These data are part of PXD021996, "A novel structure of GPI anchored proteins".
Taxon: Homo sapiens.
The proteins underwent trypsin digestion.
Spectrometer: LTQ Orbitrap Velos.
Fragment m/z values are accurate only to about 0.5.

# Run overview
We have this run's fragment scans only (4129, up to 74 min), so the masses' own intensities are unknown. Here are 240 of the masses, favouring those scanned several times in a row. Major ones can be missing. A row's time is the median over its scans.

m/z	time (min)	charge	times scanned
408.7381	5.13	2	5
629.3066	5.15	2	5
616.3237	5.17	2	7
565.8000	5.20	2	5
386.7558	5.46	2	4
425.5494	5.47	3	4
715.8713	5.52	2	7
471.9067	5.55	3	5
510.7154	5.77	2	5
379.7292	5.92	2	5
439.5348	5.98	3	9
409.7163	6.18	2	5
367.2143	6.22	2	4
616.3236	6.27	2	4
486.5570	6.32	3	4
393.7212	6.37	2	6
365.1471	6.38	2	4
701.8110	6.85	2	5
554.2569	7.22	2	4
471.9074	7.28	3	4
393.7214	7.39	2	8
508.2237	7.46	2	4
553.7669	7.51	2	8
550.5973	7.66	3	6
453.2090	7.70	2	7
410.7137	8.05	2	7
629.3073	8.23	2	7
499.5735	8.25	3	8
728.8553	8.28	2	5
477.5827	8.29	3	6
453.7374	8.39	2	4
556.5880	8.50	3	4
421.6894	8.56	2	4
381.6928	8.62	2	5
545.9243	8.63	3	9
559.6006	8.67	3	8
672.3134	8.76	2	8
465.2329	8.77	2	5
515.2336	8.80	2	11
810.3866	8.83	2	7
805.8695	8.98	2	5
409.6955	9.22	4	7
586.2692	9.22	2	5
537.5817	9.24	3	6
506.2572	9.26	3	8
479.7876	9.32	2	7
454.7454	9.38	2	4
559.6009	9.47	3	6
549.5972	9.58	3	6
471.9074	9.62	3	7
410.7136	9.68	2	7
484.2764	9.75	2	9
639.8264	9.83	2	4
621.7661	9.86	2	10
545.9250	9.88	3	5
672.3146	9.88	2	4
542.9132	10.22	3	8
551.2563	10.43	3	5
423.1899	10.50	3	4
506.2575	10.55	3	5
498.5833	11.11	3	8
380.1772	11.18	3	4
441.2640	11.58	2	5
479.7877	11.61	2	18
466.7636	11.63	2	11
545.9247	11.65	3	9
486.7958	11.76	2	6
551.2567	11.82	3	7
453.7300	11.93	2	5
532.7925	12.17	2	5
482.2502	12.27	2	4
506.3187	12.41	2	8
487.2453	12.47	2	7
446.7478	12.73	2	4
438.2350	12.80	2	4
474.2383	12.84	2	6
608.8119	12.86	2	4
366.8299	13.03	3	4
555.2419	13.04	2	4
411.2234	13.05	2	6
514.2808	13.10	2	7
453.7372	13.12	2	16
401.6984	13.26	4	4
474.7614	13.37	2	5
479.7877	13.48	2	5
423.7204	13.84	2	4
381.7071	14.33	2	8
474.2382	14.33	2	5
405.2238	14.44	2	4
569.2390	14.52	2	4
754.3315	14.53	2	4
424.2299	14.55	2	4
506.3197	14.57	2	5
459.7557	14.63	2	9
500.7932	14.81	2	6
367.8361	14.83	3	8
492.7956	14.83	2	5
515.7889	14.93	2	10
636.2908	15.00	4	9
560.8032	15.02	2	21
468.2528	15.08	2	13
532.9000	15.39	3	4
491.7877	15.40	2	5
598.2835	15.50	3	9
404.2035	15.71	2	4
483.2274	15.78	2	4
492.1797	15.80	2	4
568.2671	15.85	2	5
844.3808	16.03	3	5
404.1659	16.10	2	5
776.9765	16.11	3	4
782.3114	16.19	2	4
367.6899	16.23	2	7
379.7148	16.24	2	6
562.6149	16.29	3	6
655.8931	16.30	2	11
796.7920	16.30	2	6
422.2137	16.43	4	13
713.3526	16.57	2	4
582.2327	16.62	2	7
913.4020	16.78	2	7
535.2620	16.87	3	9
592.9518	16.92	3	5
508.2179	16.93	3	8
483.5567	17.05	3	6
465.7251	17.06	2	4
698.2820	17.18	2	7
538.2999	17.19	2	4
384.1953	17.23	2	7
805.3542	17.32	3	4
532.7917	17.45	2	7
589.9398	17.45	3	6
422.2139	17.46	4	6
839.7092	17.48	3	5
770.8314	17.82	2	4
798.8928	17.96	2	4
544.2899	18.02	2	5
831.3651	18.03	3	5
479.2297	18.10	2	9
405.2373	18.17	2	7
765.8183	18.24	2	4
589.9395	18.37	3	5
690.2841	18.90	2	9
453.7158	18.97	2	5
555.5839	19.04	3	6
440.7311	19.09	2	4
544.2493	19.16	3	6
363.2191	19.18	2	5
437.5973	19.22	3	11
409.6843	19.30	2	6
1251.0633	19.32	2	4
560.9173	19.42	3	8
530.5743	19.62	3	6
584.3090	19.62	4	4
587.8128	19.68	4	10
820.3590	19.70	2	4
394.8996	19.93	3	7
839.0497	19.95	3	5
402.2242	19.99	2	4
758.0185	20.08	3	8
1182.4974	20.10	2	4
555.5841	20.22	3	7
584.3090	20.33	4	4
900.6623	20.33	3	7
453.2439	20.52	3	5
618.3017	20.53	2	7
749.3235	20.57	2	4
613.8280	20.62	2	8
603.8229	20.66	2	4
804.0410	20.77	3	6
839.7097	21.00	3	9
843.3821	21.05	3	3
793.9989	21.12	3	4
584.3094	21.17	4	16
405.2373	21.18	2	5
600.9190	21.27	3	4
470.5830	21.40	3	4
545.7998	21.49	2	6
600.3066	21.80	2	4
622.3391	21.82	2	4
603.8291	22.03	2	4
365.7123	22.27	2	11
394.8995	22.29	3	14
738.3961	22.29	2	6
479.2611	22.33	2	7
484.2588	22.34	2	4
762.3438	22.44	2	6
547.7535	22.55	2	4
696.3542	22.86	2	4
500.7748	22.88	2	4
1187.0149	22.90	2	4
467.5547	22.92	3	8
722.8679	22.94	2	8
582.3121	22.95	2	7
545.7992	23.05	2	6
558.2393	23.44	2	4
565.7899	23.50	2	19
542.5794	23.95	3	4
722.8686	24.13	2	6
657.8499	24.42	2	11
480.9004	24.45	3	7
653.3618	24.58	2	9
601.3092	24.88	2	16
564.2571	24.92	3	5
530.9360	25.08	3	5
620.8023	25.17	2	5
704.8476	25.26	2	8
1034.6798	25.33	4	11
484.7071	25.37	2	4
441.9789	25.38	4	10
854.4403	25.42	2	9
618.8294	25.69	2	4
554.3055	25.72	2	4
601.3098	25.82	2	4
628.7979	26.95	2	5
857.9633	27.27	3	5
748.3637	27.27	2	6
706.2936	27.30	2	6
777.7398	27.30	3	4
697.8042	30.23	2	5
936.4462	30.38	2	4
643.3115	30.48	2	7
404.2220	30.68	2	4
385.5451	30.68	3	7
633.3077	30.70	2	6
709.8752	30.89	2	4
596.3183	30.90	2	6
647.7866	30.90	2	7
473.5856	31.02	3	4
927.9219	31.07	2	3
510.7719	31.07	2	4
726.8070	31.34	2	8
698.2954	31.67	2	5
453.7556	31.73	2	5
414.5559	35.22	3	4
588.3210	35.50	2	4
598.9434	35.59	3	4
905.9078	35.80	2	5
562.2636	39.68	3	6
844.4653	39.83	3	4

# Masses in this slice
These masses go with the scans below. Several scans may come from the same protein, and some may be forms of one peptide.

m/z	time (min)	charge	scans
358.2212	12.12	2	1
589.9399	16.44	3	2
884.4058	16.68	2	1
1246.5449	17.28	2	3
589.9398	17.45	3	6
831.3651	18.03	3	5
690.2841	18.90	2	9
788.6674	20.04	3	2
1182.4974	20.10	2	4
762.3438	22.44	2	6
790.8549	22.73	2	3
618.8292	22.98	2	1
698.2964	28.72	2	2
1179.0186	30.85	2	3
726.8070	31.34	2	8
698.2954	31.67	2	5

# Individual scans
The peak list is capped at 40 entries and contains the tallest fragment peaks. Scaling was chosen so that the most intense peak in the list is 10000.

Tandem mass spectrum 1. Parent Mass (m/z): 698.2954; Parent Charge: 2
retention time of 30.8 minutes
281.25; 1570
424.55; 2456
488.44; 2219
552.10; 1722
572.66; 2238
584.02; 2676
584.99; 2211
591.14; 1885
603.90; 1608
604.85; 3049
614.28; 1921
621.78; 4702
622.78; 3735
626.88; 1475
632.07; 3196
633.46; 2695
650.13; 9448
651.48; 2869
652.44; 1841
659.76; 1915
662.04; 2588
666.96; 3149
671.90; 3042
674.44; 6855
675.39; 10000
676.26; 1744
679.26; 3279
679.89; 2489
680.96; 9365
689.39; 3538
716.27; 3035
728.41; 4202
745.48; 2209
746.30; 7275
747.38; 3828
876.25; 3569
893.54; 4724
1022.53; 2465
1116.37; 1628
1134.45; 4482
Candidate peptides: {"DLC[Carbamidomethyl]NFNEQLEN": 0.60, "another sequence or form": 0.40}
From: CD59 glycoprotein (CD59, P13987), if the peptide is right
Matched peaks: y5-H2O at 614.28 | y5 at 632.07 | b5 at 650.13 | precursor-H2O^2+ at 689.39 | y6 at 746.30 | y6 iso1 at 747.38 | y7 at 893.54 | b9-H2O at 1116.37 | b9 at 1134.45

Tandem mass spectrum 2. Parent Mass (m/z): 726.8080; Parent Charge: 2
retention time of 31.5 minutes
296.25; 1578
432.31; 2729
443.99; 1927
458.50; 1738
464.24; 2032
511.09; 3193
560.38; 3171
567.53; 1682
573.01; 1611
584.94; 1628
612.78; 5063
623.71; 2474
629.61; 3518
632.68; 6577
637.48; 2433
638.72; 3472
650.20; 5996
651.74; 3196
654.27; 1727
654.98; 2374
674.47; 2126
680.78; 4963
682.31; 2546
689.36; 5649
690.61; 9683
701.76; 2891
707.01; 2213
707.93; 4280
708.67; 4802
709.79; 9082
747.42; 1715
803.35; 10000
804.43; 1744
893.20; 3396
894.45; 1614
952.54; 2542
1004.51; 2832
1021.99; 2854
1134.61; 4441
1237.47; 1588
Candidate peptides: {"DLC[Carbamidomethyl]NFNEQLENG": 0.90}
From: CD59 glycoprotein (CD59, P13987)
Matched peaks: y4 at 432.31 | y5 at 560.38 | b5 at 650.20 | y6 at 689.36 | b6-NH3 at 747.42 | y7 at 803.35 | y7 iso1 at 804.43 | b7 at 893.20 | b8-NH3 at 1004.51 | b9 at 1134.61

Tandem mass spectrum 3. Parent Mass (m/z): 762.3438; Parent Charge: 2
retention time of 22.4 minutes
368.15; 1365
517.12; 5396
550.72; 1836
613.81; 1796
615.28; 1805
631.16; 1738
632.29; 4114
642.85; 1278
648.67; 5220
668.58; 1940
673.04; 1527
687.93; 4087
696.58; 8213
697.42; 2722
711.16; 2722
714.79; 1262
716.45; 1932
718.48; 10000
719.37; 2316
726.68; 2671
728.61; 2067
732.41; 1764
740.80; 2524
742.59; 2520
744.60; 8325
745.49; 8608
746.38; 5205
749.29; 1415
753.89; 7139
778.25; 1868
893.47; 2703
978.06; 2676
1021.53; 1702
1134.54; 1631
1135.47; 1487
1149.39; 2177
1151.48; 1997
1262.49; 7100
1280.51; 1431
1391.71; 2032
Candidate peptides: {"KDLC[Carbamidomethyl]NFNEQLEN": 0.99}
From: CD59 glycoprotein (CD59, P13987)
Matched peaks: b4 at 517.12 | y5-NH3 at 615.28 | b5 at 631.16 | y5 at 632.29 | b11^2+ at 696.58 | y6 at 746.38 | b6 at 778.25 | y7 at 893.47 | b8 at 1021.53 | b9 or y9-H2O at 1149.39 | b10 at 1262.49 | y10 at 1280.51 | b11 at 1391.71

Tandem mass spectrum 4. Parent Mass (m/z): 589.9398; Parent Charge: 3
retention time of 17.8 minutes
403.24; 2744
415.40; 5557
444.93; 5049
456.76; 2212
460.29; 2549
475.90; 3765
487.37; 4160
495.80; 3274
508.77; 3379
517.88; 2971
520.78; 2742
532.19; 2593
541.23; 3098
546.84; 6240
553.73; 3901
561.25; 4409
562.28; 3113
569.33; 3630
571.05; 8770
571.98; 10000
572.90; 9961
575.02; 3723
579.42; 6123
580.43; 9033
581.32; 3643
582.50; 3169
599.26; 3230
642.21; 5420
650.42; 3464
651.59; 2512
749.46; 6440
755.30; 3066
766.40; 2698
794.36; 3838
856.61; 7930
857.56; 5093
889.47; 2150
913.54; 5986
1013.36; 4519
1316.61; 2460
Candidate peptides: {"LRENELTYYC[Trioxidation]C[Carbamidomethyl]KK": 0.40, "another sequence or form": 0.60}
From: CD59 glycoprotein (CD59, P13987), if the peptide is right
Matched peaks: y6^2+ at 456.76 | b5 at 642.21 | y5 at 749.46 | b6 at 755.30 | b7 at 856.61 | b7 iso1 at 857.56 | y7 at 1013.36 | b10-NH3 at 1316.61

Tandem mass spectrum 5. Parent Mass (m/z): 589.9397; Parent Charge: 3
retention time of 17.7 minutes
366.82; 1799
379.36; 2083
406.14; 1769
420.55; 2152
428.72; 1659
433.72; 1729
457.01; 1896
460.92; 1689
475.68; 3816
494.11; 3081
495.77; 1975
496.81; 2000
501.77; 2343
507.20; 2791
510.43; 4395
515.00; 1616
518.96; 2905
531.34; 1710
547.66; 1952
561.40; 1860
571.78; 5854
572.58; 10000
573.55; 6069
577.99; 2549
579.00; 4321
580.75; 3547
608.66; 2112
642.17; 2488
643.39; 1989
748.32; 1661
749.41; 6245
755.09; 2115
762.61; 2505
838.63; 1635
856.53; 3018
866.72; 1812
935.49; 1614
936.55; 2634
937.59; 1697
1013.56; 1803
Candidate peptides: {"LRENELTYYC[Carbamidomethyl]C[Trioxidation]KK": 0.40, "another sequence or form": 0.60}
From: CD59 glycoprotein (CD59, P13987), if the peptide is right
Matched peaks: b7^2+ at 428.72 | y6^2+ at 457.01 | y7^2+ at 507.20 | b8^2+ at 510.43 | b5 at 642.17 | y5 at 749.41 | b7 at 856.53 | y7 at 1013.56

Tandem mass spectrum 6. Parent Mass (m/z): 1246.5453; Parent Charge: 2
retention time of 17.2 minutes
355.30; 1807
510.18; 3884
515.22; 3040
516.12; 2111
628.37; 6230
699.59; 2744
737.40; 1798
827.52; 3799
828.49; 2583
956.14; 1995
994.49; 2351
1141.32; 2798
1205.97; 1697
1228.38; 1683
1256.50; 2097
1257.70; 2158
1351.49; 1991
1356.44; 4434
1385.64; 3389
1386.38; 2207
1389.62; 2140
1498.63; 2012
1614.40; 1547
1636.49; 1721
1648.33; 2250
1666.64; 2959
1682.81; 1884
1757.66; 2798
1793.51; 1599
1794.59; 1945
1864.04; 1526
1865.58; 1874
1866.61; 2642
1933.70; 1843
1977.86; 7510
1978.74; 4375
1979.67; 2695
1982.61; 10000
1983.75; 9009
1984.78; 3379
Candidate peptides: {"KAAAPAPEEEM[Oxidation]DEC[Trioxidation]EQALAAEPK": 0.40, "another sequence or form": 0.60}
From: Elongation factor 1-gamma (EEF1G, P26641), if the peptide is right
Matched peaks: y3-H2O at 355.30 | b6 at 510.18 | y5 at 515.22 | y6 at 628.37 | y7 at 699.59 | y8 at 827.52 | y8 iso1 at 828.49 | b10 at 994.49 | b11 at 1141.32 | b12 at 1256.50 | y12 at 1351.49 | b13 at 1385.64 | y13 at 1498.63 | b16 at 1793.51 | b16 iso1 at 1794.59 | b18 at 1977.86 | b18 iso1 at 1978.74 | y17 at 1982.61 | y17 iso1 at 1983.75

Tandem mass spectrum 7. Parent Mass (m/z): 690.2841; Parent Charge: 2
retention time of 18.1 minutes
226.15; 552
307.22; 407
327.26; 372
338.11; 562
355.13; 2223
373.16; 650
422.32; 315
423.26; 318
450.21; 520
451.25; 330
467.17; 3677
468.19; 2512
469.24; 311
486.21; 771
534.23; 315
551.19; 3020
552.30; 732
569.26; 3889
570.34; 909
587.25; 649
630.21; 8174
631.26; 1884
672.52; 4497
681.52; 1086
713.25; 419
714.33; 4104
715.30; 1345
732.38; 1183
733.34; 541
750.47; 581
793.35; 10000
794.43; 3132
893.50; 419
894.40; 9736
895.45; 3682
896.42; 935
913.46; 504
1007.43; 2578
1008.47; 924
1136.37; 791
Candidate peptides: {"ENELTYYC[Carbamidomethyl]C[Carbamidomethyl]K": 0.99}
From: CD59 glycoprotein (CD59, P13987)
Matched peaks: b2-H2O at 226.15 | y2 at 307.22 | b3-H2O at 355.13 | b3 at 373.16 | y3-NH3 at 450.21 | y3 at 467.17 | b4 at 486.21 | b5 at 587.25 | y4 at 630.21 | y4 iso1 at 631.26 | precursor-H2O^2+ at 681.52 | b6-H2O at 732.38 | b6 at 750.47 | y5 at 793.35 | y5 iso1 at 794.43 | y6 at 894.40 | y6 iso1 at 895.45 | b7 at 913.46 | y7 at 1007.43 | y7 iso1 at 1008.47 | y8 at 1136.37

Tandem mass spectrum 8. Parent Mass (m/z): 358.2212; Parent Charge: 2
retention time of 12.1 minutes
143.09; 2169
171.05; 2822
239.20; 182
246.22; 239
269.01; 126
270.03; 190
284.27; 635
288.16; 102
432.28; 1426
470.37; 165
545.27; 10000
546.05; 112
Candidate peptides: {"AVLGEVK": 0.90}
From: Elongation factor 1-gamma (EEF1G, P26641)
Matched peaks: a2 at 143.09 | b2 at 171.05 | y2 at 246.22 | b3 at 284.27 | y4 at 432.28 | b5 at 470.37 | y5 at 545.27

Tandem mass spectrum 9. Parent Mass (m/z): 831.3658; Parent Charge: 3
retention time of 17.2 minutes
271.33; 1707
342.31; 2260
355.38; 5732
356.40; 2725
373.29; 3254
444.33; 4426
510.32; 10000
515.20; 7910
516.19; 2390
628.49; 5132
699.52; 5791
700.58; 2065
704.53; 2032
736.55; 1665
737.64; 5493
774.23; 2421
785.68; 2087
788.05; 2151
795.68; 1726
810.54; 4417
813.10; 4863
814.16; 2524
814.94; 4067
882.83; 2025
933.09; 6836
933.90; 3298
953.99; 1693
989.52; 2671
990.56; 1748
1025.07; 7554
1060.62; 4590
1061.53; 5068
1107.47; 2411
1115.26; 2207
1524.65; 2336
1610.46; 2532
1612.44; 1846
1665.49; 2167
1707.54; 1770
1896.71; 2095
Candidate peptides: {"KAAAPAPEEEM[Oxidation]DEC[Trioxidation]EQALAAEPK": 0.85, "another sequence or form": 0.15}
From: Elongation factor 1-gamma (EEF1G, P26641)
Matched peaks: b3 at 271.33 | b4 at 342.31 | y3 at 373.29 | y4 at 444.33 | b6 at 510.32 | y5 at 515.20 | y5 iso1 at 516.19 | y6 at 628.49 | y7 at 699.52 | y7 iso1 at 700.58 | b8 at 736.55 | y8-NH3 at 810.54 | b17^2+ at 933.09 | b18^2+ at 989.52 | b19^2+ at 1025.07 | b20^2+ at 1060.62 | y10 at 1107.47

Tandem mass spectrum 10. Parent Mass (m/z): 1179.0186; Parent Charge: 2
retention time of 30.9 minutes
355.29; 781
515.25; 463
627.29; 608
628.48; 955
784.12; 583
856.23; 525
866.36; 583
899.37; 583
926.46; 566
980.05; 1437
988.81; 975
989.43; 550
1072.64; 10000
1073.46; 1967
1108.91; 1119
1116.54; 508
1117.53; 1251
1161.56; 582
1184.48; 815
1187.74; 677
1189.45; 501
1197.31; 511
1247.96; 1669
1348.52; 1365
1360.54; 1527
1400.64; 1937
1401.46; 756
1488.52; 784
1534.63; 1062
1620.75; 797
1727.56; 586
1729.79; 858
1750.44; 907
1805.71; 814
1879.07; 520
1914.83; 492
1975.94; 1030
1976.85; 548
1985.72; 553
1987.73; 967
Candidate peptides: {"AAAPAPEEEMDEC[Carbamidomethyl]EQALAAEPK": 0.90}
From: Elongation factor 1-gamma (EEF1G, P26641)
Matched peaks: y3-H2O at 355.29 | y5 at 515.25 | y6 at 628.48 | y17^2+ at 988.81 | y19^2+ at 1072.64 | y10 at 1116.54 | y12 at 1360.54 | y14 at 1620.75 | b16 at 1729.79 | y17 at 1975.94 | y17 iso1 at 1976.85

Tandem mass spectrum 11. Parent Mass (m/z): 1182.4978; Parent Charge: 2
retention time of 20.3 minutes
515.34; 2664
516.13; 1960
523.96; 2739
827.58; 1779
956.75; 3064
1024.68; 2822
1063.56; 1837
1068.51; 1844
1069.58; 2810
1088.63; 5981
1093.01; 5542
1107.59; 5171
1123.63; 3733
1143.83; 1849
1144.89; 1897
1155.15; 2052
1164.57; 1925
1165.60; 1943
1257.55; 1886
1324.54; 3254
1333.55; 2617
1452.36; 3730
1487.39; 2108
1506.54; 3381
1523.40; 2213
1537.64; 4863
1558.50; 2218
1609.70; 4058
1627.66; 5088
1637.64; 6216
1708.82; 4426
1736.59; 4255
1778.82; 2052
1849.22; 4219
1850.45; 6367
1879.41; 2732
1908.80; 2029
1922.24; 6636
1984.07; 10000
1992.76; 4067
Candidate peptides: {"AAAPAPEEEM[Oxidation]DEC[Trioxidation]EQALAAEPK": 0.40, "another sequence or form": 0.60}
From: Elongation factor 1-gamma (EEF1G, P26641), if the peptide is right
Matched peaks: y5 at 515.34 | y8 at 827.58 | y9 at 956.75 | y10 at 1107.59 | b12 at 1257.55 | y12-H2O at 1333.55 | b14 at 1537.64 | y14 at 1627.66 | b16 at 1736.59

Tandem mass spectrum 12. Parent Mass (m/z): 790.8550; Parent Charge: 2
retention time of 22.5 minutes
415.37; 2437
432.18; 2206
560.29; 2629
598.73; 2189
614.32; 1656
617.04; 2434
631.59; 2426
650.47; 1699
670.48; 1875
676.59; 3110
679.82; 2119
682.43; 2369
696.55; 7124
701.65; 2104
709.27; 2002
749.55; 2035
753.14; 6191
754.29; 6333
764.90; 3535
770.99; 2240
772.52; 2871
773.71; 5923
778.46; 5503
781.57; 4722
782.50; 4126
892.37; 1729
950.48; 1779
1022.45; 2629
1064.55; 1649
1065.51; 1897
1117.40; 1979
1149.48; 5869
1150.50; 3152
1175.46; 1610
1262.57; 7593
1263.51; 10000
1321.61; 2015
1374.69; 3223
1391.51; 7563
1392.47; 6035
Against scan 3, the neutral mass is about 57.02 Da heavier. The peaks in common include that scan's b6, b10, b11 and b11^2+. Moved by the same mass: that scan's y7 to 950.48 (y8 here).
Candidate peptides: {"KDLC[Carbamidomethyl]NFNEQLENG": 0.99}
From: CD59 glycoprotein (CD59, P13987)
Matched peaks: y4 at 432.18 | y5 at 560.29 | b5-NH3 at 614.32 | b11^2+ at 696.55 | b6 at 778.46 | precursor-H2O^2+ at 781.57 | b7 at 892.37 | y8 at 950.48 | y9 at 1064.55 | b9 at 1149.48 | b9 iso1 at 1150.50 | b10 at 1262.57 | b11 at 1391.51 | b11 iso1 at 1392.47

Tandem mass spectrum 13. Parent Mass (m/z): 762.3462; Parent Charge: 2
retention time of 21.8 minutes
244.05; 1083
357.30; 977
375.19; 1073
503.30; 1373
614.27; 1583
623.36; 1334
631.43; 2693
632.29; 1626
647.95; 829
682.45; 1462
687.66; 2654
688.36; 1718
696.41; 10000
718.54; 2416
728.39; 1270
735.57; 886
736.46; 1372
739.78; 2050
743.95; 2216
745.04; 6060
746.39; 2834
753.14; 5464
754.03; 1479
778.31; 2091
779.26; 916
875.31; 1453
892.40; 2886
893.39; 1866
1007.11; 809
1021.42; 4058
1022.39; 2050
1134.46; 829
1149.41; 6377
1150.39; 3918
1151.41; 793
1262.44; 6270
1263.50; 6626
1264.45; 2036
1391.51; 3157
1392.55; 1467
The same precursor as scan 3. Recurring here: that scan's b5, b6, b8, b10, b11, b11^2+ and y6.
Candidate peptides: {"KDLC[Carbamidomethyl]NFNEQLEN": 0.99}
From: CD59 glycoprotein (CD59, P13987)
Matched peaks: b2 at 244.05 | b3 at 357.30 | y3 at 375.19 | y4 at 503.30 | b5-NH3 or y5-H2O at 614.27 | b5 at 631.43 | b11^2+ at 696.41 | y6-H2O at 728.39 | y6 at 746.39 | precursor-H2O^2+ at 753.14 | b6 at 778.31 | b6 iso1 at 779.26 | b7-NH3 or y7-H2O at 875.31 | b7 at 892.40 | b8 at 1021.42 | b8 iso1 at 1022.39 | b9 at 1149.41 | b9 iso1 at 1150.39 | b10 at 1262.44 | y10-NH3 at 1263.50 | y10-NH3 iso1 at 1264.45 | b11 at 1391.51 | b11 iso1 at 1392.55

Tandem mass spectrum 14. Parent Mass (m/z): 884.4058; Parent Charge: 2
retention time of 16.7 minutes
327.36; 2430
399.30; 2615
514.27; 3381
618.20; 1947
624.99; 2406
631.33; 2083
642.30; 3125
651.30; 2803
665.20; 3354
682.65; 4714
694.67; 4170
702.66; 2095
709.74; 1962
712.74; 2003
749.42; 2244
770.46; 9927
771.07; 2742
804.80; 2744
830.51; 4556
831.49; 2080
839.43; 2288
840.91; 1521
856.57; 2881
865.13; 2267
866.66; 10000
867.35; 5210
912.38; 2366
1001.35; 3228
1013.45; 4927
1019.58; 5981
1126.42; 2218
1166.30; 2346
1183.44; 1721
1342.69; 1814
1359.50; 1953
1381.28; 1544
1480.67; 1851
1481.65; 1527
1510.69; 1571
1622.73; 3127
Candidate peptides: {"LRENELTYYC[Carbamidomethyl]C[Trioxidation]KK": 0.85, "another sequence or form": 0.15}
From: CD59 glycoprotein (CD59, P13987)
Matched peaks: b3 at 399.30 | b5 at 642.30 | y5 at 749.42 | b7-NH3 at 839.43 | b7 at 856.57 | y6 at 912.38 | y7 at 1013.45 | b8 at 1019.58 | y8 at 1126.42 | b10 at 1342.69 | y11-H2O at 1480.67

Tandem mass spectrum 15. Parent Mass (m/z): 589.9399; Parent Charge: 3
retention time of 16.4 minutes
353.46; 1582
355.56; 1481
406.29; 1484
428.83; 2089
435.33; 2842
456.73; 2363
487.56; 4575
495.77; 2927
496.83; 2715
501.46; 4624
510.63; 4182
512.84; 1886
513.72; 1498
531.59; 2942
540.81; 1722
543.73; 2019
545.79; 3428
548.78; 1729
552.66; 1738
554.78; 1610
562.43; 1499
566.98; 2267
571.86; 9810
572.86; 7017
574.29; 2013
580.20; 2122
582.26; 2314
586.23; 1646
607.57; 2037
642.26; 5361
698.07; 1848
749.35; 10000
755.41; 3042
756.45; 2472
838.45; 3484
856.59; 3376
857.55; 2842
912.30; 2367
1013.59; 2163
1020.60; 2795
The same neutral mass as scan 14, in a different charge state and at about the same time. A modification may sit on another residue here, which would move the fragments between the two sites. The peaks in common include that scan's b5, b7, y5, y6 and y7.
Candidate peptides: {"LRENELTYYC[Trioxidation]C[Carbamidomethyl]KK": 0.90}
From: CD59 glycoprotein (CD59, P13987)
Matched peaks: b7^2+ at 428.83 | y3 at 435.33 | y6^2+ at 456.73 | b8-H2O^2+ at 501.46 | b8^2+ at 510.63 | y4 at 586.23 | b5 at 642.26 | y5 at 749.35 | b6 at 755.41 | b7 at 856.59 | y6 at 912.30 | y7 at 1013.59

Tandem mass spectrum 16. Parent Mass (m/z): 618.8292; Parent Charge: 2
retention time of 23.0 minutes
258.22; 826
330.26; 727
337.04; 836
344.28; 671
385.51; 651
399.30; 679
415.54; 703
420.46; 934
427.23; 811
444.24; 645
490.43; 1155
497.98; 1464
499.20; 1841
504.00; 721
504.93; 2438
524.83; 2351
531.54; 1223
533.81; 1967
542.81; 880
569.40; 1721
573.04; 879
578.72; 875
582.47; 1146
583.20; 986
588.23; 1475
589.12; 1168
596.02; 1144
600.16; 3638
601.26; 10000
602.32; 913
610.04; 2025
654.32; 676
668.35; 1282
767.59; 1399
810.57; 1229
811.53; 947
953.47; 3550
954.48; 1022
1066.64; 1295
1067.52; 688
Against scan 8, this peptide measures about 521.22 Da heavier. Shifted by that mass: scan 8's y2 to 767.59 (y6 here), y4 to 953.47 (y8 here), y5 to 1066.64 (y9 here).
Candidate peptides: {"AVLGEVKLC[Trioxidation]EK": 0.85, "another sequence or form": 0.15}
From: Elongation factor 1-gamma (EEF1G, P26641)
Matched peaks: y2-H2O at 258.22 | y3 at 427.23 | y9-H2O^2+ at 524.83 | y9^2+ at 533.81 | b6 at 569.40 | precursor-H2O^2+ at 610.04 | y5 at 668.35 | y6 at 767.59 | b8 at 810.57 | y8 at 953.47 | y8 iso1 at 954.48 | y9 at 1066.64 | y9 iso1 at 1067.52

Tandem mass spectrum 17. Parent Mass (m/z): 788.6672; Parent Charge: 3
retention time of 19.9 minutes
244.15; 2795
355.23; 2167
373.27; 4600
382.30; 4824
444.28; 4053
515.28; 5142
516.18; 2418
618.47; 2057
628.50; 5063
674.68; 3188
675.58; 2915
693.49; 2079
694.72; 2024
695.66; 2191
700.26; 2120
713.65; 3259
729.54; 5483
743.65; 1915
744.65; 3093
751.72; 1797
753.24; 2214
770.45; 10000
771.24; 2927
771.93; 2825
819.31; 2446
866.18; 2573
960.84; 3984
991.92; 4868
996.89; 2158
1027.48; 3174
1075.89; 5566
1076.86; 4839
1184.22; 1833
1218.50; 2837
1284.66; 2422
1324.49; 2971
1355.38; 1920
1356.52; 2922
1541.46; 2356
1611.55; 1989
Candidate peptides: {"AAAPAPEEEM[Oxidation]DEC[Trioxidation]EQALAAEPK": 0.35, "another sequence or form": 0.65}
From: Elongation factor 1-gamma (EEF1G, P26641), if the peptide is right
Matched peaks: y2 at 244.15 | y3-H2O at 355.23 | y3 at 373.27 | b5 at 382.30 | y4 at 444.28 | y5 at 515.28 | y6 at 628.50 | b18^2+ at 960.84 | y17^2+ at 991.92 | b19^2+ at 996.89 | y18^2+ at 1027.48 | y19^2+ at 1075.89

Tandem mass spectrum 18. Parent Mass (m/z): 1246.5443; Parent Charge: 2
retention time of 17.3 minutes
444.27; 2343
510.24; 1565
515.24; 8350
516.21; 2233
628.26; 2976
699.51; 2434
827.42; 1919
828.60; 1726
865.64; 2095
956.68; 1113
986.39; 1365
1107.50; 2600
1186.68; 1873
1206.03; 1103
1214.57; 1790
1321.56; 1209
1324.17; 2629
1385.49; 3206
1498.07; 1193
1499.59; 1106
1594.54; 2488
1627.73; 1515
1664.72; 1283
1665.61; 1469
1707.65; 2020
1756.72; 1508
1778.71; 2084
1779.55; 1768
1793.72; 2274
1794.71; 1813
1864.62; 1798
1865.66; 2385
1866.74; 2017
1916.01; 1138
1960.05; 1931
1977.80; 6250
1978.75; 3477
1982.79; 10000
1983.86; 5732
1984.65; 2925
Candidate peptides: {"KAAAPAPEEEM[Oxidation]DEC[Trioxidation]EQALAAEPK": 0.40, "another sequence or form": 0.60}
From: Elongation factor 1-gamma (EEF1G, P26641), if the peptide is right
Matched peaks: y4 at 444.27 | b6 at 510.24 | y5 at 515.24 | y5 iso1 at 516.21 | y6 at 628.26 | y7 at 699.51 | y8 at 827.42 | y9 at 956.68 | y10 at 1107.50 | b13 at 1385.49 | y14 at 1627.73 | b15 at 1665.61 | y15 at 1756.72 | b16 at 1793.72 | b16 iso1 at 1794.71 | b17 at 1864.62 | b17 iso1 at 1865.66 | b18 at 1977.80 | b18 iso1 at 1978.75 | y17 at 1982.79 | y17 iso1 at 1983.86

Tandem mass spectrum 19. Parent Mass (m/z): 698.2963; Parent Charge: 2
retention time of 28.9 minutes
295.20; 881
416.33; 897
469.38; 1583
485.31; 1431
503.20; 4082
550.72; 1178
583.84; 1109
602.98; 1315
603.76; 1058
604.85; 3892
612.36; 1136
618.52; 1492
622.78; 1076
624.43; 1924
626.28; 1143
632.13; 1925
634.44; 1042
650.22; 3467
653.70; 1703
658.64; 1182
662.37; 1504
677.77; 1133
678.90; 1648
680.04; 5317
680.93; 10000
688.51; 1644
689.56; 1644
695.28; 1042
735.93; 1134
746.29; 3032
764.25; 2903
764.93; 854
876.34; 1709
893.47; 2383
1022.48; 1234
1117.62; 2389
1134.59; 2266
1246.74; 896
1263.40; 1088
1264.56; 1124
Compared with scan 2, this peptide measures about 57.02 Da lighter. The peaks in common include that scan's b5 and b9. Shifted by that mass: that scan's y7 to 746.29 (y6 here).
Candidate peptides: {"DLC[Carbamidomethyl]NFNEQLEN": 0.99}
From: CD59 glycoprotein (CD59, P13987)
Matched peaks: y4 or b4 at 503.20 | y5 or b5-H2O at 632.13 | b5 at 650.22 | precursor-H2O^2+ at 689.56 | y6 at 746.29 | b6 at 764.25 | y7-NH3 or b7-NH3 at 876.34 | b9 at 1134.59 | b10 at 1263.40

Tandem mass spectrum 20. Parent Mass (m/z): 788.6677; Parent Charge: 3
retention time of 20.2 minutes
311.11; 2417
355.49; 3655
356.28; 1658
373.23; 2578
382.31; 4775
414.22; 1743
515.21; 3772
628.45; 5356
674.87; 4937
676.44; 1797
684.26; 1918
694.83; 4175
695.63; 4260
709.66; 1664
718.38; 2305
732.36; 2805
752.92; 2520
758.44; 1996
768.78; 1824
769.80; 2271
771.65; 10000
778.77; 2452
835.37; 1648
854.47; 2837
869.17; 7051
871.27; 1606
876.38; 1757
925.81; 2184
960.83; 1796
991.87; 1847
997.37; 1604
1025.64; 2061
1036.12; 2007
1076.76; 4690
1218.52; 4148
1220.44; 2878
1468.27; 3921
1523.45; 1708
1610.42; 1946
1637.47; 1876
Candidate peptides: {"AAAPAPEEEM[Oxidation]DEC[Trioxidation]EQALAAEPK": 0.35, "another sequence or form": 0.65}
From: Elongation factor 1-gamma (EEF1G, P26641), if the peptide is right
Matched peaks: b4 at 311.11 | y3 at 373.23 | b5 at 382.31 | y8^2+ at 414.22 | y5 at 515.21 | y6 at 628.45 | y12^2+ at 676.44 | b13-H2O^2+ at 695.63 | b16^2+ at 869.17 | b17^2+ at 925.81 | b18^2+ at 960.83 | y17^2+ at 991.87

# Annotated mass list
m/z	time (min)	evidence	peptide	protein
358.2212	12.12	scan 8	AVLGEVK	EEF1G
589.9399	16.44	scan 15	LRENELTYYC[Trioxidation]C[Carbamidomethyl]KK	CD59
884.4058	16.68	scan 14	LRENELTYYC[Carbamidomethyl]C[Trioxidation]KK	CD59
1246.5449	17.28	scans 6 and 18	KAAAPAPEEEM[Oxidation]DEC[Trioxidation]EQALAAEPK (only a guess)	EEF1G, if the peptide is right
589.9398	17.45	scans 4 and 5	LRENELTYYC[Trioxidation]C[Carbamidomethyl]KK (only a guess)	CD59, if the peptide is right
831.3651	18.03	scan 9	KAAAPAPEEEM[Oxidation]DEC[Trioxidation]EQALAAEPK	EEF1G
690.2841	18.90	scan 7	ENELTYYC[Carbamidomethyl]C[Carbamidomethyl]K	CD59
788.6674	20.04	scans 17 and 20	AAAPAPEEEM[Oxidation]DEC[Trioxidation]EQALAAEPK (only a guess)	EEF1G, if the peptide is right
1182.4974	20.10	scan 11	AAAPAPEEEM[Oxidation]DEC[Trioxidation]EQALAAEPK (only a guess)	EEF1G, if the peptide is right
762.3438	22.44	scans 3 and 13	KDLC[Carbamidomethyl]NFNEQLEN	CD59
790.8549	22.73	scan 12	KDLC[Carbamidomethyl]NFNEQLENG	CD59
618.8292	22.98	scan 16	AVLGEVKLC[Trioxidation]EK	EEF1G
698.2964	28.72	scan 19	DLC[Carbamidomethyl]NFNEQLEN	CD59
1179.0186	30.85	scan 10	AAAPAPEEEMDEC[Carbamidomethyl]EQALAAEPK	EEF1G
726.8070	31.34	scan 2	DLC[Carbamidomethyl]NFNEQLENG	CD59
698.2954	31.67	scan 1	DLC[Carbamidomethyl]NFNEQLEN (uncertain)	CD59, if the peptide is right

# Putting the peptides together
- Scans 2, 3, 7, 12, 13, 14, 15 and 19: 6 peptides of CD59 glycoprotein (CD59, P13987). These scans cover residues 79-103 of its 128 residues. Scans 1, 4 and 5 may belong here too.
- Scans 8, 9, 10 and 16: 4 peptides of Elongation factor 1-gamma (EEF1G, P26641). These scans cover residues 202-212 and 253-275 of its 437 residues. Scans 6, 11, 17, 18 and 20 may belong here too.